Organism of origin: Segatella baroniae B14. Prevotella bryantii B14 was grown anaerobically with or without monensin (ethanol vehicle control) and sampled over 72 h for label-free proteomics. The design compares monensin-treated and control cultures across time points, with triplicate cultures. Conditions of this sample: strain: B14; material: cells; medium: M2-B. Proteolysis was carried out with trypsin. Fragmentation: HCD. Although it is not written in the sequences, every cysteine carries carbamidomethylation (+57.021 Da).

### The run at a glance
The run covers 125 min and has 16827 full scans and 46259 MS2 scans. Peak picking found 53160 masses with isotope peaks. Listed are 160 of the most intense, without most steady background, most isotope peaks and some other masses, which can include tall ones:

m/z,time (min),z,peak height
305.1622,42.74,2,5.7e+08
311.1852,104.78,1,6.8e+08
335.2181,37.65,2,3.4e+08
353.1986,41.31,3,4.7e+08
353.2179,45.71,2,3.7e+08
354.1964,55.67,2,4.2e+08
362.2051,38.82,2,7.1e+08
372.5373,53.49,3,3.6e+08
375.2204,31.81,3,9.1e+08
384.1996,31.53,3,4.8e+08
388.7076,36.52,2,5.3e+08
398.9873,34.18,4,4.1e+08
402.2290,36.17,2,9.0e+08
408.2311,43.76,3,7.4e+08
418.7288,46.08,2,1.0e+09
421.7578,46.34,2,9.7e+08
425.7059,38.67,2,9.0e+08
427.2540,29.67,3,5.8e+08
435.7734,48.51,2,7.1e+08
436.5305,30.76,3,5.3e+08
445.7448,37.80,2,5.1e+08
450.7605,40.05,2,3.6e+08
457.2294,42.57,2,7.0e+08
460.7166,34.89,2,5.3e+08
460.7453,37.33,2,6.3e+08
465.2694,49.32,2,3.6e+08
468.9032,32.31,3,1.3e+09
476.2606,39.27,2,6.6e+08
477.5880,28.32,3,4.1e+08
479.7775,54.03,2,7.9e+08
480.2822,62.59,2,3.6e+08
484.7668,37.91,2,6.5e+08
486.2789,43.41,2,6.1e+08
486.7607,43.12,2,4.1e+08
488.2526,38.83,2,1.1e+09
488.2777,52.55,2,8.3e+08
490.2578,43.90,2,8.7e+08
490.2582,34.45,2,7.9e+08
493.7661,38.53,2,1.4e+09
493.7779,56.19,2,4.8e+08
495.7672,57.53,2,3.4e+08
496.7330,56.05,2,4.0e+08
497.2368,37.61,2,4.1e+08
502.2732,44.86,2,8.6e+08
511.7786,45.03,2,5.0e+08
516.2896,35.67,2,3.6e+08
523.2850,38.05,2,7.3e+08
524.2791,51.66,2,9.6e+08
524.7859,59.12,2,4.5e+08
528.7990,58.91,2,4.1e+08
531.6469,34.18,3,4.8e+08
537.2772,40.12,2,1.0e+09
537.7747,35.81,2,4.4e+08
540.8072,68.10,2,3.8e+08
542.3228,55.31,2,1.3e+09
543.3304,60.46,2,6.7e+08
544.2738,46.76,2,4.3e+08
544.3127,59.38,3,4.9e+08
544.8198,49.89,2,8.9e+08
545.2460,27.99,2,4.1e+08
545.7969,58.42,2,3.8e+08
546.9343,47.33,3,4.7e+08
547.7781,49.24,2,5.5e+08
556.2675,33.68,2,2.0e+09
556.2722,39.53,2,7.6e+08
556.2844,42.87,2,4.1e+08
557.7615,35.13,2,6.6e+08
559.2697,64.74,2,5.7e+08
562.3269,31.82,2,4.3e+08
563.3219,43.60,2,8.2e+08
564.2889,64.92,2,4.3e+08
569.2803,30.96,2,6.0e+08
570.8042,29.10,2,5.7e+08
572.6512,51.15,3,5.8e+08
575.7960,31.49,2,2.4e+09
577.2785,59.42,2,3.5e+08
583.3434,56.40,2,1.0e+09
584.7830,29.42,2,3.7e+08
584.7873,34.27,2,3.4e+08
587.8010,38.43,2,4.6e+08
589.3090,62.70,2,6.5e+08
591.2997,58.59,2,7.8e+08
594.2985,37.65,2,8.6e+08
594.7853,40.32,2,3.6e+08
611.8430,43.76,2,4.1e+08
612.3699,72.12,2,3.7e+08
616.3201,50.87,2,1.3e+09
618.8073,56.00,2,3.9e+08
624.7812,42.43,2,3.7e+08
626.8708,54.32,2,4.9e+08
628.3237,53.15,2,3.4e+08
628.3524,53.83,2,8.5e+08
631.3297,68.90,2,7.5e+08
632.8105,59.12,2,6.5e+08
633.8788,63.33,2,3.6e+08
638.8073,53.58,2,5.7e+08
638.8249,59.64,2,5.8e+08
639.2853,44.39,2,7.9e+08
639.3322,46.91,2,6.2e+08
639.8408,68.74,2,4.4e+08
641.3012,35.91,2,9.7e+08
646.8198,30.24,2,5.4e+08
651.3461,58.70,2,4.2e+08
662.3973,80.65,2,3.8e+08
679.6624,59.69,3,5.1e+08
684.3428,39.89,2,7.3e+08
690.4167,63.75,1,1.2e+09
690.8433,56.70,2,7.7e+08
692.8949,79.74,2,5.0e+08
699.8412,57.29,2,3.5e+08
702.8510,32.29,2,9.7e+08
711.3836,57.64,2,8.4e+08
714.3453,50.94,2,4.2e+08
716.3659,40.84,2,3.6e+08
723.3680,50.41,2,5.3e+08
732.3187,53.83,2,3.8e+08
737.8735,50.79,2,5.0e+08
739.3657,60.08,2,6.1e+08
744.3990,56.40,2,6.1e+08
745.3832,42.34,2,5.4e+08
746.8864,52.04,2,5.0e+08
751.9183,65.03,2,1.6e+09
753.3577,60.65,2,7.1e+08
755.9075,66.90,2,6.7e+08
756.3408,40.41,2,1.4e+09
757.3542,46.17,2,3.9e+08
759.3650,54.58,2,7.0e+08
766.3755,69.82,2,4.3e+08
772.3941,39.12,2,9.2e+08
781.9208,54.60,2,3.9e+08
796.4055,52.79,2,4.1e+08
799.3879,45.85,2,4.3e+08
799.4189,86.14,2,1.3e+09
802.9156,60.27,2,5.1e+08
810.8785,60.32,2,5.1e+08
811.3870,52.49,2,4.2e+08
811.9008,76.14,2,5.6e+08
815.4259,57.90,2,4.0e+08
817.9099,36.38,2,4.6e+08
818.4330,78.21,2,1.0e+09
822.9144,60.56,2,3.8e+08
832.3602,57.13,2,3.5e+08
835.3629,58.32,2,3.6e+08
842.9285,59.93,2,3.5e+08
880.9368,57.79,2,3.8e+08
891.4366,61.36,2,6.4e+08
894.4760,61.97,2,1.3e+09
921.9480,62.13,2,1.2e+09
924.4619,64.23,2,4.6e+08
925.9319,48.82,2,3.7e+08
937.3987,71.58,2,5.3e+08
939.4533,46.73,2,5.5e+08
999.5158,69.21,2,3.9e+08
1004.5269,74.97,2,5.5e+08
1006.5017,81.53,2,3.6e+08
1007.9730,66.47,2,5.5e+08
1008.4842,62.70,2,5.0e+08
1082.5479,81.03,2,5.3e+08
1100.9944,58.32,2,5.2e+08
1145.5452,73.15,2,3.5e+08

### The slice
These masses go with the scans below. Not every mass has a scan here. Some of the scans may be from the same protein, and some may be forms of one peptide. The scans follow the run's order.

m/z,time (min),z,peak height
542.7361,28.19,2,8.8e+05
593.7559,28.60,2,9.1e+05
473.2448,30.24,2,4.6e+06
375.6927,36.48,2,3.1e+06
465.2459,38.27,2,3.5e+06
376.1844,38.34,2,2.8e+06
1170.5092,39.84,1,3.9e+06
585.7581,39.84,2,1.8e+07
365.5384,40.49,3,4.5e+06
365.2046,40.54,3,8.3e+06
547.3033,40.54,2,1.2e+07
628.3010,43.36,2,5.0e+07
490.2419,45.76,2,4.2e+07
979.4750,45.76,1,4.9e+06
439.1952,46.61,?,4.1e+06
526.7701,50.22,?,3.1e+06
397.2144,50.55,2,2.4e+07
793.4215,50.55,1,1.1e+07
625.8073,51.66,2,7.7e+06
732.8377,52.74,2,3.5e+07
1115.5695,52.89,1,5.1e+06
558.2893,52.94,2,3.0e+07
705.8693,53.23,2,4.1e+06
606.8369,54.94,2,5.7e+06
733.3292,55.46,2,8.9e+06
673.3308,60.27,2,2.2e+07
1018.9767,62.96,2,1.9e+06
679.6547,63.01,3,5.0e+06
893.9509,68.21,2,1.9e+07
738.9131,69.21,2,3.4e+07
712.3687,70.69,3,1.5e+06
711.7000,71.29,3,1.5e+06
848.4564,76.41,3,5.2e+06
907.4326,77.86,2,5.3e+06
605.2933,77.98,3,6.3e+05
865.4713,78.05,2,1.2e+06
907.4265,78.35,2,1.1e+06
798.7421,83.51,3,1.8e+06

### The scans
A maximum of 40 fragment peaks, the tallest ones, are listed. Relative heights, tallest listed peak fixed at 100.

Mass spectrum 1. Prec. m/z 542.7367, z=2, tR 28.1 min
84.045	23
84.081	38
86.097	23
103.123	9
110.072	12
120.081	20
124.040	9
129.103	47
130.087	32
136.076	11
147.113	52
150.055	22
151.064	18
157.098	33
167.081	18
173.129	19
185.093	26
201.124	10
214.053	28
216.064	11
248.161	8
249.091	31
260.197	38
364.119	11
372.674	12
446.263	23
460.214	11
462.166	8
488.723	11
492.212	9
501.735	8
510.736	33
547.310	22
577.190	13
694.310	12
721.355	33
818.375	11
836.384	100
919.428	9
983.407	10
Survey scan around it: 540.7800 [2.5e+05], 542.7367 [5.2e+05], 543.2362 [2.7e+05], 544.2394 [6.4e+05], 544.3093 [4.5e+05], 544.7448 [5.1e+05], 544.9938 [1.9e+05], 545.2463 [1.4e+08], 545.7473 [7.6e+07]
Rank 1: M(+15.99)TDAMAETAK, 55%
Source protein: Fibronectin type III domain protein (PBR_2610, D8DYW5, Segatella baroniae), if the peptide is right
Ion assignments:
- 84.045: imm(E-H2O)
- 84.081: imm(K-NH3)
- 129.103: y1-H2O
- 130.087: y1-NH3
- 147.113: y1
- 185.093: b2-CH4SO
- 201.124: y2-NH3
- 249.091: b2
- 364.119: b3
- 460.214: y9-H2O 2+
- 510.736: precursor-CH4SO 2+
- 721.355: y7
- 818.375: y8-H2O
- 836.384: y8
- 919.428: y9-H2O

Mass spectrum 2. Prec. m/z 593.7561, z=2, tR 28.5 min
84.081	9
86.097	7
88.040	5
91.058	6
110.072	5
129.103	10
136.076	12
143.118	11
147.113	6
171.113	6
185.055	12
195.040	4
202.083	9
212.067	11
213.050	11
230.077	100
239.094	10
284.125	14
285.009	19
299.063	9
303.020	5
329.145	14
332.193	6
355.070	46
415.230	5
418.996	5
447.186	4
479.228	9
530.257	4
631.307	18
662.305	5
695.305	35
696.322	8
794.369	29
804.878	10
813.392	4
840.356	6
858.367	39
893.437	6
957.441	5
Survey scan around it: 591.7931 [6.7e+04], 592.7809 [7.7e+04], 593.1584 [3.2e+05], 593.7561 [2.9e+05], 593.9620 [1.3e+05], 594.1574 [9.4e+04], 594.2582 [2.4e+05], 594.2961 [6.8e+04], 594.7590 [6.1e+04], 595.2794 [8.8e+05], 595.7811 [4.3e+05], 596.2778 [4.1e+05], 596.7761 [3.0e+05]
Rank 1: DNVYTDM(+15.99)NAK, 99%
Source protein: Fibronectin type III domain protein (PBR_2610, D8DYW5, Segatella baroniae)
Ion assignments:
- 84.081: imm(K-NH3)
- 88.040: a1
- 129.103: y1-H2O
- 136.076: imm(Y)
- 147.113: y1
- 202.083: a2
- 212.067: b2-H2O
- 213.050: b2-NH3
- 230.077: b2
- 329.145: b3
- 332.193: y3
- 415.230: y4-CH4SO
- 479.228: y4
- 530.257: y5-CH4SO
- 631.307: y6-CH4SO
- 695.305: y6
- 794.369: y7-CH4SO
- 840.356: y7-H2O
- 858.367: y7
- 893.437: y8-CH4SO
- 957.441: y8

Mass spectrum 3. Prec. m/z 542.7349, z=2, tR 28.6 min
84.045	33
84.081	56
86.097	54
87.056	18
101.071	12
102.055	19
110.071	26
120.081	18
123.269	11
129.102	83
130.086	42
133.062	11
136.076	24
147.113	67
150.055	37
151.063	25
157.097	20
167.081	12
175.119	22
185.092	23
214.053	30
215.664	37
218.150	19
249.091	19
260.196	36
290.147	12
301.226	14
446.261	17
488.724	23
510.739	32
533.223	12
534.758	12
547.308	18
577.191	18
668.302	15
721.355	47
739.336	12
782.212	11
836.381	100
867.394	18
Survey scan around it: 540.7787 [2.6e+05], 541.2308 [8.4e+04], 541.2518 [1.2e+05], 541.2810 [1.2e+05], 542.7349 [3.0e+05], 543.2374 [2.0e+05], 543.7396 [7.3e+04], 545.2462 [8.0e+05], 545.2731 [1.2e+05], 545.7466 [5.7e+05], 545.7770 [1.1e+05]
Rank 1: M(+15.99)TDAMAETAK, 70%
Source protein: Fibronectin type III domain protein (PBR_2610, D8DYW5, Segatella baroniae), if the peptide is right
Ion assignments:
- 84.045: imm(E-H2O)
- 84.081: imm(K-NH3)
- 102.055: imm(E)
- 129.102: y1-H2O
- 130.086: y1-NH3
- 147.113: y1
- 185.092: b2-CH4SO
- 218.150: y2
- 249.091: b2
- 510.739: precursor-CH4SO 2+
- 721.355: y7
- 836.381: y8

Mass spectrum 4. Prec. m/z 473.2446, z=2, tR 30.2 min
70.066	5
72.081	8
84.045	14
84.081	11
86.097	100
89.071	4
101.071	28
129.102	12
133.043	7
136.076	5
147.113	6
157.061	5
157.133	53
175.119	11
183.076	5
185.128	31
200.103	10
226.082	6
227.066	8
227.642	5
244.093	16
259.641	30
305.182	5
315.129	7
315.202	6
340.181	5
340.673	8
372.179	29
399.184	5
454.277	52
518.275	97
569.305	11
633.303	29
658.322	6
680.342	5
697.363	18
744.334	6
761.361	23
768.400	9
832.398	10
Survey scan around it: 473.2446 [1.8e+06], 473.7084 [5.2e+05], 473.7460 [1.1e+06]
Rank 1: LAQDPM(+15.99)VR, 99%
Source protein: Fibronectin type III domain protein (PBR_2610, D8DYW5, Segatella baroniae)
Ion assignments:
- 70.066: imm(P)
- 72.081: imm(V)
- 84.045: imm(Q-NH3)
- 86.097: imm(L/I)
- 101.071: imm(Q)
- 157.133: a2
- 175.119: y1
- 185.128: b2
- 200.103: int AQ
- 227.642: y4-CH4SO 2+
- 244.093: int QD
- 259.641: y4 2+
- 315.129: int AQD
- 372.179: y6-H2O 2+
- 454.277: y4-CH4SO
- 518.275: y4
- 569.305: y5-CH4SO
- 633.303: y5
- 697.363: y6-CH4SO
- 744.334: y6-NH3
- 761.361: y6
- 768.400: y7-CH4SO
- 832.398: y7

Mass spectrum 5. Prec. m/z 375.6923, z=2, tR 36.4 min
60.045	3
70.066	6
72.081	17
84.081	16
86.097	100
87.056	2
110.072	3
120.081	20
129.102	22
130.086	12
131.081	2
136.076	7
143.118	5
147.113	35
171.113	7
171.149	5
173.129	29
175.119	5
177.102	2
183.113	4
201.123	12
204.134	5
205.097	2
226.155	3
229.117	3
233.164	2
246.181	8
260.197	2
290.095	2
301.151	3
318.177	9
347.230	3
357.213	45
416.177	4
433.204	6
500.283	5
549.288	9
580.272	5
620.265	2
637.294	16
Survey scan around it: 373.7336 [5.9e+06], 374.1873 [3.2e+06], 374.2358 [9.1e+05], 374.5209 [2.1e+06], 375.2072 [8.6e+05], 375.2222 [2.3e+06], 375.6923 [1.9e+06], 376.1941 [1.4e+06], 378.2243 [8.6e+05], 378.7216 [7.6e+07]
Rank 1: LGFDNGK, 99%
Source protein: Fibronectin type III domain protein (PBR_2610, D8DYW5, Segatella baroniae)
Ion assignments:
- 84.081: imm(K-NH3)
- 86.097: imm(L/I)
- 87.056: imm(N)
- 120.081: imm(F)
- 129.102: y1-H2O
- 130.086: y1-NH3
- 143.118: a2
- 147.113: y1
- 171.113: b2
- 177.102: int GF-CO
- 204.134: y2
- 205.097: int GF
- 301.151: y3-NH3
- 318.177: b3
- 416.177: y4-NH3
- 433.204: b4
- 580.272: y5
- 620.265: y6-NH3
- 637.294: y6

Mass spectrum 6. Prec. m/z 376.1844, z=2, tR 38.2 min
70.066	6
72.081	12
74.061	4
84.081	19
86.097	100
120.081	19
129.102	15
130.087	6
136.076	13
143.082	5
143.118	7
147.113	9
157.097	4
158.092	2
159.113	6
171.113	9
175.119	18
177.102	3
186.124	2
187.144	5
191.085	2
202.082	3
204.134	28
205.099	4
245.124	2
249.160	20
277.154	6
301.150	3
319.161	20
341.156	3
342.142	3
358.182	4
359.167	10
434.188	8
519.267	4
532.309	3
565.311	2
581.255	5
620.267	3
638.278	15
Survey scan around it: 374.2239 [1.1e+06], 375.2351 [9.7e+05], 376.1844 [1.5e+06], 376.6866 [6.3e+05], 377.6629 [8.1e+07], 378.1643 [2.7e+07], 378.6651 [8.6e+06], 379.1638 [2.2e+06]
Compared with scan 5, this peptide measures about 0.98 Da heavier. Shared peaks include scan 5's b2, y1 and y2. Moved by the same mass: scan 5's y5 to 581.255, y6 to 638.278.
Rank 1: LGFDN(+0.98)GK, 99%
Source protein: Fibronectin type III domain protein (PBR_2610, D8DYW5, Segatella baroniae)
Ion assignments:
- 84.081: imm(K-NH3)
- 86.097: imm(L/I)
- 120.081: imm(F)
- 129.102: y1-H2O
- 130.087: y1-NH3
- 143.118: a2
- 147.113: y1
- 171.113: b2
- 177.102: int GF-CO
- 186.124: y2-H2O
- 204.134: y2
- 205.099: int GF
- 301.150: y3-H2O
- 319.161: y3
- 434.188: y4
- 581.255: y5
- 620.267: y6-H2O
- 638.278: y6

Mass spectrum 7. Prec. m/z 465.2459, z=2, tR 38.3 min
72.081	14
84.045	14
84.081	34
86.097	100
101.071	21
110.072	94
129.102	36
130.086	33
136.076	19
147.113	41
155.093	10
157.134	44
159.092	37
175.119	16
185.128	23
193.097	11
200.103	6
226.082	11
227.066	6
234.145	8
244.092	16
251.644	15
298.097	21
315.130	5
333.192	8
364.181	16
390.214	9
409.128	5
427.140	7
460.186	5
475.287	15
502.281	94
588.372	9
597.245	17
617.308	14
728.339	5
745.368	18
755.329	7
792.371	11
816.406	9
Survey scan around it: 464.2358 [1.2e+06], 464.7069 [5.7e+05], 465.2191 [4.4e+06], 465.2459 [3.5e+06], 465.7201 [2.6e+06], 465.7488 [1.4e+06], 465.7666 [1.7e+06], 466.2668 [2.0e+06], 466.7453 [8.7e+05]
Relative to scan 4, the neutral mass is about 16.00 Da lighter. Shared peaks include scan 4's b2 and y1. Moved by the same mass, divided by the ion's charge: scan 4's y4 to 502.281, y4 2+ to 251.644, y5 to 617.308, y6 to 745.368, y7 to 816.406.
Rank 1: LAQDPMVR, 99%
Source protein: Fibronectin type III domain protein (PBR_2610, D8DYW5, Segatella baroniae)
Ion assignments:
- 72.081: imm(V)
- 84.045: imm(Q-NH3)
- 86.097: imm(L/I)
- 101.071: imm(Q)
- 157.134: a2
- 175.119: y1
- 185.128: b2
- 200.103: int AQ
- 244.092: int QD
- 251.644: y4 2+
- 315.130: int AQD
- 364.181: y6-H2O 2+
- 502.281: y4
- 617.308: y5
- 728.339: y6-NH3
- 745.368: y6
- 816.406: y7
Probably mixed in: HCELGWK, charge 2, m/z 465.22; its peaks: y1 147.113, b2 298.097, y2 333.192, y3 390.214, b3 427.140, b5 597.245, y6 792.371

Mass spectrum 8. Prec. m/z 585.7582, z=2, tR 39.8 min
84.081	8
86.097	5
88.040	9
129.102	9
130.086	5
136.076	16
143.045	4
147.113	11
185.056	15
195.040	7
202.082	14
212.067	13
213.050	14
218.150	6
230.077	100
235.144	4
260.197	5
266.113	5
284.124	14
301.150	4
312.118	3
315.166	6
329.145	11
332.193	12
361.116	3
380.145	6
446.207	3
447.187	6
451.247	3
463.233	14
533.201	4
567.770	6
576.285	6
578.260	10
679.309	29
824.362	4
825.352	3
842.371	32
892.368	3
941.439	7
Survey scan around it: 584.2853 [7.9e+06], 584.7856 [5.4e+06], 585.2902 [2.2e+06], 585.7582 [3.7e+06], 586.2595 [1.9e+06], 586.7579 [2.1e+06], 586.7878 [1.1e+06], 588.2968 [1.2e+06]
Compared with scan 2, the neutral mass is about 16.00 Da lighter. Shared peaks include that scan's b2, b3, y1 and y3. Shifted by that mass: scan 2's y4 to 463.233, y6 to 679.309, y7 to 842.371, y8 to 941.439.
Rank 1: DNVYTDMNAK, 99%
Source protein: Fibronectin type III domain protein (PBR_2610, D8DYW5, Segatella baroniae)
Ion assignments:
- 84.081: imm(K-NH3)
- 88.040: a1
- 129.102: y1-H2O
- 130.086: y1-NH3
- 136.076: imm(Y)
- 147.113: y1
- 202.082: a2
- 212.067: b2-H2O
- 213.050: b2-NH3
- 218.150: y2
- 230.077: b2
- 301.150: a3
- 312.118: b3-NH3
- 315.166: y3-NH3
- 329.145: b3
- 332.193: y3
- 361.116: int DMN
- 380.145: int YTD
- 446.207: y4-NH3
- 463.233: y4
- 578.260: y5
- 679.309: y6
- 824.362: y7-H2O
- 825.352: y7-NH3
- 842.371: y7
- 941.439: y8

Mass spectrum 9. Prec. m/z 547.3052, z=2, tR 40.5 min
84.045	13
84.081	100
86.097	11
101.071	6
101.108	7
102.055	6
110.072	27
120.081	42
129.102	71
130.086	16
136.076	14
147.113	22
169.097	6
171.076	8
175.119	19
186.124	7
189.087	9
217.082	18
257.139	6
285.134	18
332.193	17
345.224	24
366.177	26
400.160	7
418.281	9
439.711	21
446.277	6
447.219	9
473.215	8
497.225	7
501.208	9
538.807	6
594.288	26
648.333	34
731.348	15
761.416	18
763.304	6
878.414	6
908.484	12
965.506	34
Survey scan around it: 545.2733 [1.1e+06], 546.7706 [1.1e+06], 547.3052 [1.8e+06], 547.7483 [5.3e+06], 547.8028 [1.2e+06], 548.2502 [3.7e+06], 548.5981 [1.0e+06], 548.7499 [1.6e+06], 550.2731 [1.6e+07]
Rank 1: KGFITSDAVR, 99%
Source protein: Fibronectin type III domain protein (PBR_2610, D8DYW5, Segatella baroniae)
Ion assignments:
- 84.081: imm(K-NH3)
- 86.097: imm(L/I)
- 101.108: a1
- 120.081: imm(F)
- 169.097: b2-NH3
- 175.119: y1
- 186.124: b2
- 345.224: y3
- 418.281: a4
- 446.277: b4
- 648.333: y6
- 761.416: y7
- 908.484: y8
- 965.506: y9
Probably mixed in: TDFHFDGQK, charge 2, m/z 547.75; its peaks: y1 147.113, b2 217.082, y3 332.193, y4 447.219, b4 501.208, y5 594.288, y6 731.348, b6 763.304, y7 878.414

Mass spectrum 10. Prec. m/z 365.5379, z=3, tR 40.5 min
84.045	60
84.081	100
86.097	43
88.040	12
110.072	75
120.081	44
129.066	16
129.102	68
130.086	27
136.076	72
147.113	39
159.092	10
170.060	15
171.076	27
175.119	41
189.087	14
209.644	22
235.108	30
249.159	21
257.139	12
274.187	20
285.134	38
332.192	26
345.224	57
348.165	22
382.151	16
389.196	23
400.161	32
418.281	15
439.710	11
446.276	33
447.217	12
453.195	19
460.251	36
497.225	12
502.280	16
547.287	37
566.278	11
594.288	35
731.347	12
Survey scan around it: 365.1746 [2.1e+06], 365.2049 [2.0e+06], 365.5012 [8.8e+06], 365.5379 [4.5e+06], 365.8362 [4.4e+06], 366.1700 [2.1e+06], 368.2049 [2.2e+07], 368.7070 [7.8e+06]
Rank 1: KGFITSDAVR with an M+1 precursor, 99%
Source protein: Fibronectin type III domain protein (PBR_2610, D8DYW5, Segatella baroniae)
Ion assignments:
- 84.081: imm(K-NH3)
- 86.097: imm(L/I)
- 88.040: imm(D)
- 120.081: imm(F)
- 175.119: y1
- 274.187: y2
- 345.224: y3
- 418.281: a4
- 446.276: b4
- 460.251: y4
- 547.287: y5

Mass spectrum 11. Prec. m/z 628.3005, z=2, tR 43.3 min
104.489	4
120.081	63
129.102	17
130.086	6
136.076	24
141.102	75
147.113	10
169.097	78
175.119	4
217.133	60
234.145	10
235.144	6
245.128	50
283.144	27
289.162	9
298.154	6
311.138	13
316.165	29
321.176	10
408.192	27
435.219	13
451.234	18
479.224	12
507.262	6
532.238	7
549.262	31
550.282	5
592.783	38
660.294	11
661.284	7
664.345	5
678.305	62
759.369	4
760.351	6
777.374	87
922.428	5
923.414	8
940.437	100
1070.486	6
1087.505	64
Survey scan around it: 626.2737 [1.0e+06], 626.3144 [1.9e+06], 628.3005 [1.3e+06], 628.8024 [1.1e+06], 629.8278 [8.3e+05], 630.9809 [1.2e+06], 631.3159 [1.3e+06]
Rank 1: APFYVENNSSK, 99%
Source protein: Fibronectin type III domain protein (PBR_2610, D8DYW5, Segatella baroniae)
Ion assignments:
- 120.081: imm(F)
- 129.102: y1-H2O
- 130.086: y1-NH3
- 136.076: imm(Y)
- 141.102: a2
- 147.113: y1
- 169.097: b2
- 217.133: int PF-CO
- 234.145: y2
- 245.128: int PF
- 283.144: int FY-CO
- 298.154: b3-H2O
- 311.138: int FY
- 316.165: b3
- 321.176: y3
- 408.192: int PFY
- 435.219: y4
- 451.234: a4
- 479.224: b4
- 507.262: int PFYV
- 532.238: y5-NH3
- 549.262: y5
- 592.783: y10 2+
- 660.294: y6-H2O
- 661.284: y6-NH3
- 678.305: y6
- 759.369: y7-H2O
- 760.351: y7-NH3
- 777.374: y7
- 922.428: y8-H2O
- 923.414: y8-NH3
- 940.437: y8
- 1070.486: y9-NH3
- 1087.505: y9

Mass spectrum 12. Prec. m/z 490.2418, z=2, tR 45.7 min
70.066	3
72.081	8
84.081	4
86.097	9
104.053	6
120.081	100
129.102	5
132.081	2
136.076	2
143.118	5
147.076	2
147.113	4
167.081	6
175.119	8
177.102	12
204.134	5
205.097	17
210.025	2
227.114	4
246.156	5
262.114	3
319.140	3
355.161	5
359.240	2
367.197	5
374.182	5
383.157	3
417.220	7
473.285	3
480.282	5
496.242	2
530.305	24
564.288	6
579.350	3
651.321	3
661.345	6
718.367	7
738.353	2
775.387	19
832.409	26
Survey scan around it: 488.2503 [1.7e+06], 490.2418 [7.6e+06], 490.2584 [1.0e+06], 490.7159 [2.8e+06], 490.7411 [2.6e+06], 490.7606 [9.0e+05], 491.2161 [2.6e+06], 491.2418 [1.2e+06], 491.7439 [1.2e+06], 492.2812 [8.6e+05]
Rank 1: FGGGMGNIAR, 99%
Source protein: Fibronectin type III domain protein (PBR_2610, D8DYW5, Segatella baroniae)
Ion assignments:
- 86.097: imm(L/I)
- 104.053: imm(M)
- 120.081: imm(F)
- 175.119: y1
- 177.102: a2
- 205.097: b2
- 246.156: y2
- 319.140: b4
- 359.240: y3
- 473.285: y4
- 530.305: y5
- 661.345: y6
- 718.367: y7
- 775.387: y8
- 832.409: y9

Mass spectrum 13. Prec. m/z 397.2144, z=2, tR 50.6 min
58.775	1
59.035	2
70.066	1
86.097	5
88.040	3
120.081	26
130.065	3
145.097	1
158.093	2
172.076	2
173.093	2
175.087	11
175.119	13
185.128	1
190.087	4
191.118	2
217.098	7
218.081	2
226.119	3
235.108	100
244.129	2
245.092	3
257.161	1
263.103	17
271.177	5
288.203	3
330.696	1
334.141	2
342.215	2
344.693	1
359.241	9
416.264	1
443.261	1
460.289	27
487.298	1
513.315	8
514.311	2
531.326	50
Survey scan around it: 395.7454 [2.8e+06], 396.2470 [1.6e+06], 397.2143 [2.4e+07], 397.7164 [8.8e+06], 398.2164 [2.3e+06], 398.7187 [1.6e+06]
Rank 1: DFATALR, 99%
Source protein: Fibronectin type III domain protein (PBR_2610, D8DYW5, Segatella baroniae)
Ion assignments:
- 86.097: imm(L/I)
- 88.040: a1
- 120.081: imm(F)
- 145.097: int AT-CO
- 158.093: y1-NH3
- 173.093: int AT
- 175.119: y1
- 185.128: int AL
- 226.119: int ATA-H2O
- 235.108: a2
- 244.129: int ATA
- 245.092: b2-H2O
- 257.161: y5-H2O 2+
- 263.103: b2
- 271.177: y2-NH3
- 288.203: y2
- 330.696: y6-H2O 2+
- 334.141: b3
- 342.215: y3-NH3
- 359.241: y3
- 443.261: y4-NH3
- 460.289: y4
- 513.315: y5-H2O
- 531.326: y5

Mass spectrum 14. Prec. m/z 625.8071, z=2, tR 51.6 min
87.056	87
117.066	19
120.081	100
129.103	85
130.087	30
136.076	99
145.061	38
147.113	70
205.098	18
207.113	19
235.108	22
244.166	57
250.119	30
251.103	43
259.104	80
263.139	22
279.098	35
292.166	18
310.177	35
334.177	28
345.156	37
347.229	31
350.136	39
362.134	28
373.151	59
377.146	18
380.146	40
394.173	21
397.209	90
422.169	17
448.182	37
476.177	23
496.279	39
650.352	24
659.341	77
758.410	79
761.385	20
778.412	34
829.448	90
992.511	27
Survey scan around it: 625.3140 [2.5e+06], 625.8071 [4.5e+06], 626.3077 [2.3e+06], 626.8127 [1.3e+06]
Rank 1: SGNYAVYVSYK, 99%
Source protein: Fibronectin type III domain protein (PBR_2610, D8DYW5, Segatella baroniae)
Ion assignments:
- 87.056: imm(N)
- 117.066: a2
- 129.103: y1-H2O
- 130.087: y1-NH3
- 136.076: imm(Y)
- 145.061: b2
- 147.113: y1
- 207.113: int YA-CO
- 235.108: int YA
- 251.103: int SY
- 259.104: b3
- 263.139: int VY
- 292.166: y2-H2O
- 310.177: y2
- 334.177: int YAV
- 394.173: a4
- 397.209: y3
- 422.169: b4
- 476.177: b5-NH3
- 496.279: y4
- 659.341: y5
- 758.410: y6
- 829.448: y7
- 992.511: y8

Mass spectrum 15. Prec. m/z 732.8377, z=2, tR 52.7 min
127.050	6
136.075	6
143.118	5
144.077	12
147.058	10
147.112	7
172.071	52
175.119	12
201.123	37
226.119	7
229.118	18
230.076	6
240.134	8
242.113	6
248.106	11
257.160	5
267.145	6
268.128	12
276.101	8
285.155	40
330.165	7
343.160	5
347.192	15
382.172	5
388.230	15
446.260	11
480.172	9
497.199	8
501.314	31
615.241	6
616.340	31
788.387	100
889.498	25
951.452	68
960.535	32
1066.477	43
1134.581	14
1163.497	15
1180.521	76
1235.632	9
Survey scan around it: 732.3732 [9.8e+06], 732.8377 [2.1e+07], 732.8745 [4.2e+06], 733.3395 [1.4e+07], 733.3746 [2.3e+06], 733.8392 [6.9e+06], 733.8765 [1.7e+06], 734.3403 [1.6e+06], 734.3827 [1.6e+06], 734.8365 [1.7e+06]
Rank 1: NGLNDYGDDINVR, 99%
Source protein: Fibronectin type III domain protein (PBR_2610, D8DYW5, Segatella baroniae)
Ion assignments:
- 136.075: imm(Y)
- 144.077: a2
- 172.071: b2
- 175.119: y1
- 201.123: int DI-CO
- 229.118: int DI
- 230.076: int ND
- 257.160: a3
- 267.145: b3-H2O
- 268.128: b3-NH3
- 285.155: b3
- 343.160: int LND
- 382.172: b4-NH3
- 388.230: y3
- 497.199: b5-NH3
- 501.314: y4
- 616.340: y5
- 788.387: y7
- 951.452: y8
- 1066.477: y9
- 1163.497: y10-NH3
- 1180.521: y10

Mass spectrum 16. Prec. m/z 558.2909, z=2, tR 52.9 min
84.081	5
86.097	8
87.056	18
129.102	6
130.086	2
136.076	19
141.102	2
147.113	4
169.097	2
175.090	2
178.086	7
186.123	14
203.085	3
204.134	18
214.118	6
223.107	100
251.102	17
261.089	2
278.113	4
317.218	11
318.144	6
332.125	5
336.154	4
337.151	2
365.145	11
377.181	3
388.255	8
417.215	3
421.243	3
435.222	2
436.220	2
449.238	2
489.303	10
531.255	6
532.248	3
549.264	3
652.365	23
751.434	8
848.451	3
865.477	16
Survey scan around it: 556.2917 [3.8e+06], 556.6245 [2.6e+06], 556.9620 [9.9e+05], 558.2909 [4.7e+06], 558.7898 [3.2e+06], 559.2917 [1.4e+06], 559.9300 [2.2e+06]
Rank 1: SYNVYTAIGK, 99%
Source protein: Fibronectin type III domain protein (PBR_2610, D8DYW5, Segatella baroniae)
Ion assignments:
- 84.081: imm(K-NH3)
- 86.097: imm(L/I)
- 87.056: imm(N)
- 129.102: y1-H2O
- 130.086: y1-NH3
- 136.076: imm(Y)
- 147.113: y1
- 186.123: y2-H2O
- 204.134: y2
- 214.118: int NV
- 223.107: a2
- 251.102: b2
- 278.113: int YN
- 317.218: y3
- 318.144: int YTA-H2O
- 336.154: int YTA
- 337.151: a3
- 365.145: b3
- 377.181: int YNV
- 388.255: y4
- 435.222: int VYTA
- 449.238: int YTAI
- 489.303: y5
- 652.365: y6
- 751.434: y7
- 848.451: y8-NH3
- 865.477: y8

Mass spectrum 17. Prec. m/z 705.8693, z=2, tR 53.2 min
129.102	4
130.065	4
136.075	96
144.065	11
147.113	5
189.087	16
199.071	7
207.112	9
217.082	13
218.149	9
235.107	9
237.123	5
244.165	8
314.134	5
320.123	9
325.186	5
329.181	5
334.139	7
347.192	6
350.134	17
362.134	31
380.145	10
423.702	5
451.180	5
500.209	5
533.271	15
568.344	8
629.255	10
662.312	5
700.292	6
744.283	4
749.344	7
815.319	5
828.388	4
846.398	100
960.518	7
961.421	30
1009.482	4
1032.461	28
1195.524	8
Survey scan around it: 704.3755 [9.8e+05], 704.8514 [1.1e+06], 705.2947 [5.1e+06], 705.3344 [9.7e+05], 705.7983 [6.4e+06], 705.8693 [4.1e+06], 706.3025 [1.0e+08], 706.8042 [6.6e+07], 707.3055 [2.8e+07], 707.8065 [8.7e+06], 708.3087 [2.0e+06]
Rank 1: YSSITYQPNIPK, 90%
Source protein: Fibronectin type III domain protein (PBR_2610, D8DYW5, Segatella baroniae)
Ion assignments:
- 129.102: y1-H2O
- 136.075: imm(Y)
- 147.113: y1
- 244.165: y2
- 320.123: b3-H2O
- 325.186: int PNI
- 568.344: y5
- 960.518: y8
Probably mixed in: DTYADPSEWEAK, charge 2, m/z 706.30; its peaks: b2 217.082, y2 218.149, y3 347.192, b3 380.145, b4 451.180, y4 533.271, y5 662.312, y6 749.344, y7 846.398, y8 961.421, y9 1032.461, y10 1195.524

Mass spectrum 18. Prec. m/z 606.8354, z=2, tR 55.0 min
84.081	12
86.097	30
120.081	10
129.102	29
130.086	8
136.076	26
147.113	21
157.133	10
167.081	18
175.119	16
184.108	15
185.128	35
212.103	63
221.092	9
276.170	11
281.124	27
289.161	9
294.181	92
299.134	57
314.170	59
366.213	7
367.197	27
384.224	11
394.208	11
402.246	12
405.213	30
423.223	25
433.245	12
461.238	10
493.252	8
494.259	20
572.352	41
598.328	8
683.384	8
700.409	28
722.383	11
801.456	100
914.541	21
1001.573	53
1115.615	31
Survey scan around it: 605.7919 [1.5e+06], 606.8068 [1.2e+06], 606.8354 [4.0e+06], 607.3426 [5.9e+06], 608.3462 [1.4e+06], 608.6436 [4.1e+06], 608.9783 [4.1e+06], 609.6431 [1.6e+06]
Rank 1: PNSITQGLLNR, 99%
Source protein: Fibronectin type III domain protein (PBR_2610, D8DYW5, Segatella baroniae)
Ion assignments:
- 86.097: imm(L/I)
- 175.119: y1
- 184.108: a2
- 212.103: b2
- 281.124: b3-H2O
- 289.161: y2
- 299.134: b3
- 394.208: b4-H2O
- 402.246: y3
- 572.352: y5
- 598.328: precursor-NH3 2+
- 683.384: y6-NH3
- 700.409: y6
- 801.456: y7
- 914.541: y8
- 1001.573: y9
- 1115.615: y10

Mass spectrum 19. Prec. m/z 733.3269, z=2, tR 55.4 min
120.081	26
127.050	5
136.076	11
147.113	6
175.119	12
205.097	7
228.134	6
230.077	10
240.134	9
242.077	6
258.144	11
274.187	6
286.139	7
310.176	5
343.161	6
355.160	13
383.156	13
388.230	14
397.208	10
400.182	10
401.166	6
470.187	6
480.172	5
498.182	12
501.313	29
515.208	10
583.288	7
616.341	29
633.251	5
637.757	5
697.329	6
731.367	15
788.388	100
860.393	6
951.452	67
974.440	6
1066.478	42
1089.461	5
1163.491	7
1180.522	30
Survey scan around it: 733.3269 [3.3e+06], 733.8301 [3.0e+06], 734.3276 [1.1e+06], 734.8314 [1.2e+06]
Relative to scan 15, the neutral mass is about 0.98 Da heavier. Recurring here: scan 15's y1, y3, y4, y5, y7, y8, y9 and y10. Shifted by that mass: scan 15's b3 to 286.139.
Rank 1: N(+0.98)GLNDYGDDINVR, 95%
Source protein: Fibronectin type III domain protein (PBR_2610, D8DYW5, Segatella baroniae)
Ion assignments:
- 136.076: imm(Y)
- 175.119: y1
- 228.134: int LN
- 230.077: int ND
- 258.144: a3
- 274.187: y2
- 286.139: b3
- 343.161: int LND
- 383.156: b4-NH3
- 388.230: y3
- 400.182: b4
- 401.166: int GDDI
- 498.182: b5-NH3
- 501.313: y4
- 515.208: b5
- 616.341: y5
- 731.367: y6
- 788.388: y7
- 951.452: y8
- 1066.478: y9
- 1163.491: y10-NH3
- 1180.522: y10

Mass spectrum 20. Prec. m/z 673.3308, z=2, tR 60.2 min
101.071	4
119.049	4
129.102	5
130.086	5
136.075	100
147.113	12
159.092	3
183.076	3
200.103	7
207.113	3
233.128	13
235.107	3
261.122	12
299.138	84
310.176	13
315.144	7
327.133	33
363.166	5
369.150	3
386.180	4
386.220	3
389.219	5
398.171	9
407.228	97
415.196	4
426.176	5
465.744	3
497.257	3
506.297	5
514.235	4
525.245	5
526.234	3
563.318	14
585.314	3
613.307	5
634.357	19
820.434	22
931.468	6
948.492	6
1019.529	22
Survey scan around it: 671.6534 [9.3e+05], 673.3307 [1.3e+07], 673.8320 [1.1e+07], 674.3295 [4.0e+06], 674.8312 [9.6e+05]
Rank 1: YYAQWAGVPYK, 99%
Source protein: Fibronectin type III domain protein (PBR_2610, D8DYW5, Segatella baroniae)
Ion assignments:
- 101.071: imm(Q)
- 129.102: y1-H2O
- 130.086: y1-NH3
- 136.075: imm(Y)
- 147.113: y1
- 159.092: imm(W)
- 200.103: int AQ
- 207.113: int YA-CO
- 233.128: int PY-CO
- 235.107: int YA
- 261.122: int PY
- 299.138: a2
- 310.176: y2
- 315.144: int QW
- 327.133: b2
- 363.166: int YAQ
- 386.180: int AQW
- 389.219: y3-H2O
- 398.171: b3
- 407.228: y3
- 506.297: y4
- 526.234: b4
- 563.318: y5
- 634.357: y6
- 820.434: y7
- 931.468: y8-NH3
- 948.492: y8
- 1019.529: y9

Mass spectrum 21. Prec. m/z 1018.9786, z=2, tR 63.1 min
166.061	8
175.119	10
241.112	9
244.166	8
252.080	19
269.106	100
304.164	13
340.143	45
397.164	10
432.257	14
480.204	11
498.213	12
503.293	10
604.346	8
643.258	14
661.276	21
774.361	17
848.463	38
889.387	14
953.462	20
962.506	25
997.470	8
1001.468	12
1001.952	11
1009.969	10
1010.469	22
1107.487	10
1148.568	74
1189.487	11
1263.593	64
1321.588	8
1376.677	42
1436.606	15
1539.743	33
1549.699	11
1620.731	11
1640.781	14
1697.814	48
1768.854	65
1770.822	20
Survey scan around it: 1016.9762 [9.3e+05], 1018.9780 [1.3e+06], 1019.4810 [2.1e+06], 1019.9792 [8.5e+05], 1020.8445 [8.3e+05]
Rank 1: MHAGTYIDGENPFTAGSLR, 99%
Source protein: Fibronectin type III domain protein (PBR_2610, D8DYW5, Segatella baroniae)
Ion assignments:
- 175.119: y1
- 241.112: a2
- 269.106: b2
- 340.143: b3
- 397.164: b4
- 432.257: y4
- 480.204: b5-H2O
- 498.213: b5
- 503.293: y5
- 604.346: y6
- 661.276: b6
- 774.361: b7
- 848.463: y8
- 889.387: b8
- 953.462: y18 2+
- 962.506: y9
- 1009.969: precursor-H2O 2+
- 1010.469: precursor-NH3 2+
- 1148.568: y11
- 1189.487: b11
- 1263.593: y12
- 1376.677: y13
- 1539.743: y14
- 1640.781: y15
- 1697.814: y16
- 1768.854: y17

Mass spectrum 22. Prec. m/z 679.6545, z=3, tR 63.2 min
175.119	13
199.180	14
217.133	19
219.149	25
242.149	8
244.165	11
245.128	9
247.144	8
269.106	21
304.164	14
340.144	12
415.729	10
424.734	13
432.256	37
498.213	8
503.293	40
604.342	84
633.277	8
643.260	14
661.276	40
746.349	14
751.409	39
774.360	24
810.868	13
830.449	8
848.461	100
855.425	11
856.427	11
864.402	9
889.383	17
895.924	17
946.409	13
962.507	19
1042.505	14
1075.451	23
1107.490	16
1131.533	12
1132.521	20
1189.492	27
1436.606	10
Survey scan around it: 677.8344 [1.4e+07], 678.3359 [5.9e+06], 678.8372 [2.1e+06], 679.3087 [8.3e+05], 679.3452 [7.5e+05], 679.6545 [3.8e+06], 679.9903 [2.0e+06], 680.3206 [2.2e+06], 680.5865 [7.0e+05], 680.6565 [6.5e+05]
The same neutral mass as scan 21, in a different charge state and at about the same time. Shared peaks include that scan's b8, b11, y1, y4, y5, y6, y8 and y9.
Rank 1: MHAGTYIDGENPFTAGSLR, 99%
Source protein: Fibronectin type III domain protein (PBR_2610, D8DYW5, Segatella baroniae)
Ion assignments:
- 175.119: y1
- 217.133: int PF-CO
- 245.128: int PF
- 269.106: b2
- 340.144: b3
- 415.729: y8-H2O 2+
- 424.734: y8 2+
- 432.256: y4
- 498.213: b5
- 503.293: y5
- 604.342: y6
- 633.277: a6
- 643.260: b6-H2O
- 661.276: b6
- 751.409: y7
- 774.360: b7
- 830.449: y8-H2O
- 848.461: y8
- 889.383: b8
- 946.409: b9
- 962.507: y9
- 1075.451: b10
- 1131.533: y11-NH3
- 1189.492: b11

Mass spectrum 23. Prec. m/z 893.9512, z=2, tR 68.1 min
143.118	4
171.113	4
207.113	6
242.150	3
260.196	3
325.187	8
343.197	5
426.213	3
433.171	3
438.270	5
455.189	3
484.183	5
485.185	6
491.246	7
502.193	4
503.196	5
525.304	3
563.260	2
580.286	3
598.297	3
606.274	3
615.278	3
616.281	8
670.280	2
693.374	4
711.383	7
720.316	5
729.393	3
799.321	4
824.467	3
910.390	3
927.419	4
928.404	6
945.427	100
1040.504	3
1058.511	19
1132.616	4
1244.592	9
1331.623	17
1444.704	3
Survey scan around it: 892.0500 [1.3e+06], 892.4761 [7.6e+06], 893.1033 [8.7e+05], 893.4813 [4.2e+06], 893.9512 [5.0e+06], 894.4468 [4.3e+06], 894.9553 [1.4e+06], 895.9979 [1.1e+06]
Rank 1: GIATLSWIPQNDSQEK, 99%
Source protein: Fibronectin type III domain protein (PBR_2610, D8DYW5, Segatella baroniae)
Ion assignments:
- 143.118: a2
- 171.113: b2
- 242.150: b3
- 325.187: b4-H2O
- 343.197: b4
- 438.270: b5-H2O
- 455.189: int PQND
- 491.246: y4
- 525.304: b6-H2O
- 606.274: y5
- 670.280: int PQNDSQ
- 711.383: b7-H2O
- 720.316: y6
- 729.393: b7
- 824.467: b8-H2O
- 927.419: y8-H2O
- 928.404: y8-NH3
- 945.427: y8
- 1040.504: y9-H2O
- 1058.511: y9
- 1244.592: y10
- 1331.623: y11
- 1444.704: y12

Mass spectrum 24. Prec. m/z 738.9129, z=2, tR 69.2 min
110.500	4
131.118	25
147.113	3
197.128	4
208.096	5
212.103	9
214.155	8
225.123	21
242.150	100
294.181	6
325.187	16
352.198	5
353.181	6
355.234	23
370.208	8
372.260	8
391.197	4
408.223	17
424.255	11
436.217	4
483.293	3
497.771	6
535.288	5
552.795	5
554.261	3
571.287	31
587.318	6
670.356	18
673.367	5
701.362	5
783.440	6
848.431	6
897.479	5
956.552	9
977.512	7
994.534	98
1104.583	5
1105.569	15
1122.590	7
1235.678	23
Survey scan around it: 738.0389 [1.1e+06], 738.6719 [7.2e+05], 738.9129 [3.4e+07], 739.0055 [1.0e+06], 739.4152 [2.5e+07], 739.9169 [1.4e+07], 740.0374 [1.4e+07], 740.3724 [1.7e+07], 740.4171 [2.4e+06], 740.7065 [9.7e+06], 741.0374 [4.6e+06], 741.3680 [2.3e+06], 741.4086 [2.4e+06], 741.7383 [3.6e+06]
Rank 1: IQLQPNIVYNFK, 99%
Source protein: Fibronectin type III domain protein (PBR_2610, D8DYW5, Segatella baroniae)
Ion assignments:
- 147.113: y1
- 212.103: int PN
- 214.155: a2
- 225.123: b2-NH3
- 242.150: b2
- 294.181: y2
- 325.187: int PNI
- 355.234: b3
- 370.208: int QLQ
- 391.197: y3-NH3
- 408.223: y3
- 424.255: int PNIV
- 483.293: b4
- 497.771: y8 2+
- 554.261: y4-NH3
- 571.287: y4
- 587.318: int PNIVY
- 670.356: y5
- 701.362: int PNIVYN
- 783.440: y6
- 897.479: y7
- 977.512: y8-NH3
- 994.534: y8
- 1105.569: y9-NH3
- 1122.590: y9
- 1235.678: y10

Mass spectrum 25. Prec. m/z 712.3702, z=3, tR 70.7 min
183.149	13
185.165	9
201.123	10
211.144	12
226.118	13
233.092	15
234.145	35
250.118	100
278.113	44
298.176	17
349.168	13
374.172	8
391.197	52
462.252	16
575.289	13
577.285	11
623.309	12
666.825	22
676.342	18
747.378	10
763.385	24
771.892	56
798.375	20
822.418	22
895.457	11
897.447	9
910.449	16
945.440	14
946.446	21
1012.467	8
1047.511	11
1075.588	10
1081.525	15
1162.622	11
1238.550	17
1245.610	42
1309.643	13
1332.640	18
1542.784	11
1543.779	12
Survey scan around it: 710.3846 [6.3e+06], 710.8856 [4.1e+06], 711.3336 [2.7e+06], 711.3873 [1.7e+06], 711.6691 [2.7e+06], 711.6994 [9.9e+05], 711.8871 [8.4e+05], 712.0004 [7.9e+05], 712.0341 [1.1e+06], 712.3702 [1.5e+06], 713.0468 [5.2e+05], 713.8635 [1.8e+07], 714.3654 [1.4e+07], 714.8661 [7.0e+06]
Rank 1: NYIVTPLSPTHFSVDIDSK with an M+2 precursor, 99%
Source protein: Fibronectin type III domain protein (PBR_2610, D8DYW5, Segatella baroniae)
Ion assignments:
- 183.149: int PL-CO
- 201.123: int VT
- 211.144: int PL
- 234.145: y2
- 250.118: a2
- 278.113: b2
- 298.176: int VTP
- 349.168: y3
- 374.172: b3-NH3
- 391.197: b3
- 462.252: y4
- 577.285: y5
- 623.309: y11 2+
- 666.825: y12 2+
- 763.385: y7
- 771.892: y14 2+
- 822.418: y15 2+
- 910.449: y8
- 1047.511: y9
- 1245.610: y11
- 1332.640: y12
- 1542.784: y14
- 1543.779: y14 iso1

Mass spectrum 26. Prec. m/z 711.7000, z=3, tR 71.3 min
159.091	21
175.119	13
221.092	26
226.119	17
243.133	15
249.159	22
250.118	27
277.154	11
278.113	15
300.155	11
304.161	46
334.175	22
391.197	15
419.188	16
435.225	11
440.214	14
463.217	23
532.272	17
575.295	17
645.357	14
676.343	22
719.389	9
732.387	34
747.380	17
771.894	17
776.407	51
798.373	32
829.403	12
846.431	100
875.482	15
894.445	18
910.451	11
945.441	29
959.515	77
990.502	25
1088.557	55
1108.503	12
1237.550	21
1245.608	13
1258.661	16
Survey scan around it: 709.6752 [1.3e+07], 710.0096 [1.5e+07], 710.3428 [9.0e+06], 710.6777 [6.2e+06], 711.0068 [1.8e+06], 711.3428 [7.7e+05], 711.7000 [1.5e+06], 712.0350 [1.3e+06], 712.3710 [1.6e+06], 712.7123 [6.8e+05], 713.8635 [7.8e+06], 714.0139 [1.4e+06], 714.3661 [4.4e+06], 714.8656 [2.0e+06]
Rank 1: NYIVTPLSPTHFSVDIDSK, 90%
Source protein: Fibronectin type III domain protein (PBR_2610, D8DYW5, Segatella baroniae)
Ion assignments:
- 250.118: a2
- 278.113: b2
- 391.197: b3
- 676.343: y6
- 771.894: y14 2+
- 910.451: y8
- 1245.608: y11
Probably mixed in: YGLEINSLIDER, charge 2, m/z 711.37; its peaks: y1 175.119, b2 221.092, y2 304.161, b3 334.175, y3 419.188, b4 463.217, y4 532.272, y5 645.357, y6 732.387, y7 846.431, y8 959.515, y9 1088.557, y11 1258.661

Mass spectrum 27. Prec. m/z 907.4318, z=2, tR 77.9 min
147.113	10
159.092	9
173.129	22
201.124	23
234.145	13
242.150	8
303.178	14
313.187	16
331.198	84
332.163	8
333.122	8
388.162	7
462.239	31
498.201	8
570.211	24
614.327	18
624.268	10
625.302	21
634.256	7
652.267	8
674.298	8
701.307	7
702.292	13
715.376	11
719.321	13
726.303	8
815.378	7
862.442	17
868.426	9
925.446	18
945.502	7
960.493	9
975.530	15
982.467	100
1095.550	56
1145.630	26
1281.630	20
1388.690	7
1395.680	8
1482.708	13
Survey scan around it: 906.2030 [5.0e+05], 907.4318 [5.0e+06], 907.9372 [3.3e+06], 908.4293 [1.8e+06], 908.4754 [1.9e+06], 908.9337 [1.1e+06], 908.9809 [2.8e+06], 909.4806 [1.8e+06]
Rank 1: SLMSNWLGGGSVYMPSK, 99%
Source protein: Fibronectin type III domain protein (PBR_2610, D8DYW5, Segatella baroniae)
Ion assignments:
- 147.113: y1
- 159.092: imm(W)
- 173.129: a2
- 201.124: b2
- 234.145: y2
- 313.187: y3-H2O
- 331.198: y3
- 332.163: b3
- 333.122: int MSN
- 388.162: int SNW
- 462.239: y4
- 625.302: y5
- 701.307: b6-H2O
- 702.292: b6-NH3
- 719.321: b6
- 815.378: b7-NH3
- 868.426: y8
- 925.446: y9
- 982.467: y10
- 1095.550: y11
- 1281.630: y12
- 1395.680: y13
- 1482.708: y14

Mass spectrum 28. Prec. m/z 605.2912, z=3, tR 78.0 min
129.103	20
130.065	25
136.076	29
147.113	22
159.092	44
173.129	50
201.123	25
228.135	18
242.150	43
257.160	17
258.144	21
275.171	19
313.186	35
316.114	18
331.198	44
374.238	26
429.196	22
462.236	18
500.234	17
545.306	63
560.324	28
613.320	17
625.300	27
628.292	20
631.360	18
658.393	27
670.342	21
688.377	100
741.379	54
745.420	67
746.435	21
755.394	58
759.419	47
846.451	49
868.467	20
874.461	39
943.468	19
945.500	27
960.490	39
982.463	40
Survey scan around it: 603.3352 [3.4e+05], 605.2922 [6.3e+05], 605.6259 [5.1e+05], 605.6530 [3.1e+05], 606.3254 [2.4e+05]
Same neutral mass as scan 27, at another charge and at about the same time. The peaks in common include that scan's b2, y1, y3, y4, y5 and y10.
Rank 1: SLMSNWLGGGSVYMPSK, 90%
Source protein: Fibronectin type III domain protein (PBR_2610, D8DYW5, Segatella baroniae)
Ion assignments:
- 129.103: y1-H2O
- 136.076: imm(Y)
- 147.113: y1
- 159.092: imm(W)
- 173.129: a2
- 201.123: b2
- 228.135: int LGG
- 313.186: y3-H2O
- 331.198: y3
- 462.236: y4
- 625.300: y5
- 982.463: y10
Probably mixed in: IQALDEALNSAGAWVQK, charge 3, m/z 605.32; its peaks: b2 242.150, y2 275.171, y3 374.238, y5 631.360, b6 670.342, y6 688.377, b7 741.379, y7 759.419, y8 846.451, y9 960.490

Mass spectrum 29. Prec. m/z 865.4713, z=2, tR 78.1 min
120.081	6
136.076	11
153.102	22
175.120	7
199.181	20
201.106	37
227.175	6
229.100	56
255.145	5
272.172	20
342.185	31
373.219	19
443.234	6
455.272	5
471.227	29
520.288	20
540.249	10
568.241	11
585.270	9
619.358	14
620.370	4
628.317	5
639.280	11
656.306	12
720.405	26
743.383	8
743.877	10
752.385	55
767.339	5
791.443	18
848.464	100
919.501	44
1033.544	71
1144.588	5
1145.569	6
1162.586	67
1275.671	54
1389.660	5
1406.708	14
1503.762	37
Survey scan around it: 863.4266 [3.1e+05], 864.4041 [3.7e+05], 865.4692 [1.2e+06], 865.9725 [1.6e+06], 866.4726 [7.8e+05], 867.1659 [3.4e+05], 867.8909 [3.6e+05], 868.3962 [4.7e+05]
Rank 1: LIPMLENAGATVFTPR, 99%
Source protein: Fibronectin type III domain protein (PBR_2610, D8DYW5, Segatella baroniae)
Ion assignments:
- 120.081: imm(F)
- 175.120: y1
- 199.181: a2
- 201.106: int PM-CO
- 227.175: b2
- 229.100: int PM
- 255.145: y2-NH3
- 272.172: y2
- 342.185: int IPM
- 373.219: y3
- 455.272: b4
- 471.227: int PMLE
- 520.288: y4
- 585.270: int PMLEN
- 619.358: y5
- 656.306: int PMLENA
- 720.405: y6
- 743.383: y14-H2O 2+
- 743.877: y14-NH3 2+
- 752.385: y14 2+
- 791.443: y7
- 848.464: y8
- 919.501: y9
- 1033.544: y10
- 1145.569: y11-NH3
- 1162.586: y11
- 1275.671: y12
- 1406.708: y13
- 1503.762: y14

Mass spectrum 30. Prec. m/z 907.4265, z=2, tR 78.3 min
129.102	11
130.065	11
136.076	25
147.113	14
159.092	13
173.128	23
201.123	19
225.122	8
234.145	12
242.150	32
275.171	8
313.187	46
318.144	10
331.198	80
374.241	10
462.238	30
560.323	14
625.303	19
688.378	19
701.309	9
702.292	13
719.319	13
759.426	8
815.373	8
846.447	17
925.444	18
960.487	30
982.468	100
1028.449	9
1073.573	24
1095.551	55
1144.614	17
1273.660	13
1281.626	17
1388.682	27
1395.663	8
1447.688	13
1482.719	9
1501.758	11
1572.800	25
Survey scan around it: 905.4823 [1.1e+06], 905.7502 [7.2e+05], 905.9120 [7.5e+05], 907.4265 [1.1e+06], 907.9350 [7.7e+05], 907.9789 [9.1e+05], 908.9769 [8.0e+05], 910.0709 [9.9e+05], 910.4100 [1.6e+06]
Same precursor as scan 27 and at about the same time. Recurring here: that scan's y4, y5, y9, y10, y11, y12, y13 and y14.
Rank 1: SLMSNWLGGGSVYMPSK, 90%
Source protein: Fibronectin type III domain protein (PBR_2610, D8DYW5, Segatella baroniae)
Ion assignments:
- 129.102: y1-H2O
- 136.076: imm(Y)
- 147.113: y1
- 159.092: imm(W)
- 173.128: a2
- 201.123: b2
- 234.145: y2
- 313.187: y3-H2O
- 331.198: y3
- 462.238: y4
- 625.303: y5
- 701.309: b6-H2O
- 702.292: b6-NH3
- 719.319: b6
- 815.373: b7-NH3
- 925.444: y9
- 982.468: y10
- 1095.551: y11
- 1281.626: y12
- 1395.663: y13
- 1482.719: y14
Probably mixed in: IQALDEALNSAGAWVQK, charge 2, m/z 907.48; its peaks: b2 242.150, y2 275.171, y3 374.241, y4 560.323, y6 688.378, y8 846.447, y9 960.487, y10 1073.573, y11 1144.614, y12 1273.660, y13 1388.682, y14 1501.758, y15 1572.800

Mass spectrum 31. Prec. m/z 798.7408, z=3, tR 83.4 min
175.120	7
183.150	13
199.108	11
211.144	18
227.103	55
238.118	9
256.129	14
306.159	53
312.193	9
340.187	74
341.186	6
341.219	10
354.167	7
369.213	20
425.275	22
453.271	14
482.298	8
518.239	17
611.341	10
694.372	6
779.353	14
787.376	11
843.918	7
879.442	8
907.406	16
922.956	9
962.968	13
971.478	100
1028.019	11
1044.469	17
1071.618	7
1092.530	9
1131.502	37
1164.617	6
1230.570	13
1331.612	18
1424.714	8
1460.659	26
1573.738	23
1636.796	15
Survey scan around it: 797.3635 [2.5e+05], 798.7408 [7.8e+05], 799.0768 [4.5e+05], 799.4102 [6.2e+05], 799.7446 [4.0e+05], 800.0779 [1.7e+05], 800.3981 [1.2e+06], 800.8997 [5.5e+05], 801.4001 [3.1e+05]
Rank 1: LPEIPSAIIETVSHQNFPDMR, 99%
Source protein: Fibronectin type III domain protein (PBR_2610, D8DYW5, Segatella baroniae)
Ion assignments:
- 175.120: y1
- 183.150: a2
- 199.108: int PE-CO
- 211.144: b2
- 227.103: int PE
- 238.118: int PSA-H2O
- 256.129: int PSA
- 306.159: y2
- 312.193: a3
- 340.187: b3
- 369.213: int IPSA
- 425.275: a4
- 453.271: b4
- 482.298: int PSAII
- 518.239: y4
- 611.341: int PSAIIE
- 779.353: y6
- 787.376: y13 2+
- 843.918: y14 2+
- 879.442: y15 2+
- 907.406: y7
- 922.956: y16 2+
- 962.968: y17-NH3 2+
- 971.478: y17 2+
- 1028.019: y18 2+
- 1044.469: y8
- 1131.502: y9
- 1230.570: y10
- 1331.612: y11
- 1460.659: y12
- 1573.738: y13

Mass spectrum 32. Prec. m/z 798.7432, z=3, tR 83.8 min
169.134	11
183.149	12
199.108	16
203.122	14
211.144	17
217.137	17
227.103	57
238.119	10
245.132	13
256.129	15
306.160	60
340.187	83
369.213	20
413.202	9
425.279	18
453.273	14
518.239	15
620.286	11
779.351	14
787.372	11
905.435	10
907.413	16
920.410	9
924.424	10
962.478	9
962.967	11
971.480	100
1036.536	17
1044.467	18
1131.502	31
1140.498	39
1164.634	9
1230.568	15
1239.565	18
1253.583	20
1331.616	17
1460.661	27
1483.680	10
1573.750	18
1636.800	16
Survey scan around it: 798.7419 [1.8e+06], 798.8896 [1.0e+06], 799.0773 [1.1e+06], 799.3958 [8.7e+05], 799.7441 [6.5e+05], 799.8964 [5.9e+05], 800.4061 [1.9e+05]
Same precursor as scan 31 and at about the same time. The peaks in common include scan 31's y8, y9, y10, y11, y12, y13, y13 2+ and y17 2+.
Rank 1: LPEIPSAIIETVSHQNFPDMR, 99%
Source protein: Fibronectin type III domain protein (PBR_2610, D8DYW5, Segatella baroniae)
Ion assignments:
- 183.149: a2
- 199.108: int PE-CO
- 211.144: b2
- 227.103: int PE
- 238.119: int PSA-H2O
- 256.129: int PSA
- 306.160: y2
- 340.187: b3
- 369.213: int IPSA
- 425.279: a4
- 453.273: b4
- 518.239: y4
- 779.351: y6
- 787.372: y13 2+
- 907.413: y7
- 962.478: y17-H2O 2+
- 962.967: y17-NH3 2+
- 971.480: y17 2+
- 1044.467: y8
- 1131.502: y9
- 1230.568: y10
- 1331.616: y11
- 1460.661: y12
- 1573.750: y13

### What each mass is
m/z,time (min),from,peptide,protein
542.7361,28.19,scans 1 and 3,M(+15.99)TDAMAETAK (uncertain),"Fibronectin type III domain protein (D8DYW5), if the peptide is right"
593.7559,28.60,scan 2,DNVYTDM(+15.99)NAK,Fibronectin type III domain protein (D8DYW5)
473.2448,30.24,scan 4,LAQDPM(+15.99)VR,Fibronectin type III domain protein (D8DYW5)
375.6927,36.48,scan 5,LGFDNGK,Fibronectin type III domain protein (D8DYW5)
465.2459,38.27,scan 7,LAQDPMVR,Fibronectin type III domain protein (D8DYW5)
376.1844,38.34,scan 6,LGFDN(+0.98)GK,Fibronectin type III domain protein (D8DYW5)
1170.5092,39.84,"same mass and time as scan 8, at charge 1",DNVYTDMNAK,Fibronectin type III domain protein (D8DYW5)
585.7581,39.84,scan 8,DNVYTDMNAK,Fibronectin type III domain protein (D8DYW5)
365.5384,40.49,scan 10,KGFITSDAVR with an M+1 precursor,Fibronectin type III domain protein (D8DYW5)
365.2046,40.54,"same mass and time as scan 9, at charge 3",KGFITSDAVR,Fibronectin type III domain protein (D8DYW5)
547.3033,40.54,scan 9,KGFITSDAVR,Fibronectin type III domain protein (D8DYW5)
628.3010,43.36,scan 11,APFYVENNSSK,Fibronectin type III domain protein (D8DYW5)
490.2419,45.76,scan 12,FGGGMGNIAR,Fibronectin type III domain protein (D8DYW5)
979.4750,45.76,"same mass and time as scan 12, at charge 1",FGGGMGNIAR,Fibronectin type III domain protein (D8DYW5)
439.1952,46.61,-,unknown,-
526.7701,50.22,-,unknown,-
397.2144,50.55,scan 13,DFATALR,Fibronectin type III domain protein (D8DYW5)
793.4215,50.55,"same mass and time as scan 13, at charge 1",DFATALR,Fibronectin type III domain protein (D8DYW5)
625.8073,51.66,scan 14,SGNYAVYVSYK,Fibronectin type III domain protein (D8DYW5)
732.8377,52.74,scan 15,NGLNDYGDDINVR,Fibronectin type III domain protein (D8DYW5)
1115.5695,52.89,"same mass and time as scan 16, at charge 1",SYNVYTAIGK,Fibronectin type III domain protein (D8DYW5)
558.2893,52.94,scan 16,SYNVYTAIGK,Fibronectin type III domain protein (D8DYW5)
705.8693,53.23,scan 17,YSSITYQPNIPK,Fibronectin type III domain protein (D8DYW5)
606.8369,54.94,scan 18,PNSITQGLLNR,Fibronectin type III domain protein (D8DYW5)
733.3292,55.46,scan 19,N(+0.98)GLNDYGDDINVR,Fibronectin type III domain protein (D8DYW5)
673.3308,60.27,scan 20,YYAQWAGVPYK,Fibronectin type III domain protein (D8DYW5)
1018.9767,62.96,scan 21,MHAGTYIDGENPFTAGSLR,Fibronectin type III domain protein (D8DYW5)
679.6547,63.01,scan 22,MHAGTYIDGENPFTAGSLR,Fibronectin type III domain protein (D8DYW5)
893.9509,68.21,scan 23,GIATLSWIPQNDSQEK,Fibronectin type III domain protein (D8DYW5)
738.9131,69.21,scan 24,IQLQPNIVYNFK,Fibronectin type III domain protein (D8DYW5)
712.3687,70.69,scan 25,NYIVTPLSPTHFSVDIDSK with an M+2 precursor,Fibronectin type III domain protein (D8DYW5)
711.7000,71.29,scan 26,NYIVTPLSPTHFSVDIDSK,Fibronectin type III domain protein (D8DYW5)
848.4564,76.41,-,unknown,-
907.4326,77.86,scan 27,SLMSNWLGGGSVYMPSK,Fibronectin type III domain protein (D8DYW5)
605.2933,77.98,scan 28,SLMSNWLGGGSVYMPSK,Fibronectin type III domain protein (D8DYW5)
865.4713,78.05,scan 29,LIPMLENAGATVFTPR,Fibronectin type III domain protein (D8DYW5)
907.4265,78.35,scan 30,SLMSNWLGGGSVYMPSK,Fibronectin type III domain protein (D8DYW5)
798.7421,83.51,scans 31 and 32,LPEIPSAIIETVSHQNFPDMR,Fibronectin type III domain protein (D8DYW5)

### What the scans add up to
- Scans 2, 4, 5, 6, 7, 8, 9, 10, 11, 12, 13, 14, 15, 16, 17, 18, 19, 20, 21, 22, 23, 24, 25, 26, 27, 28, 29, 30, 31 and 32: 20 peptides of Fibronectin type III domain protein (PBR_2610, D8DYW5, Segatella baroniae). These scans cover residues 225-235, 278-293, 311-321, 333-351, 361-383, 443-462, 478-488, 494-523, 576-592, 611-639, 661-695, 701-717 and 726-737 of its 1042 residues. Scans 1 and 3 may belong here too.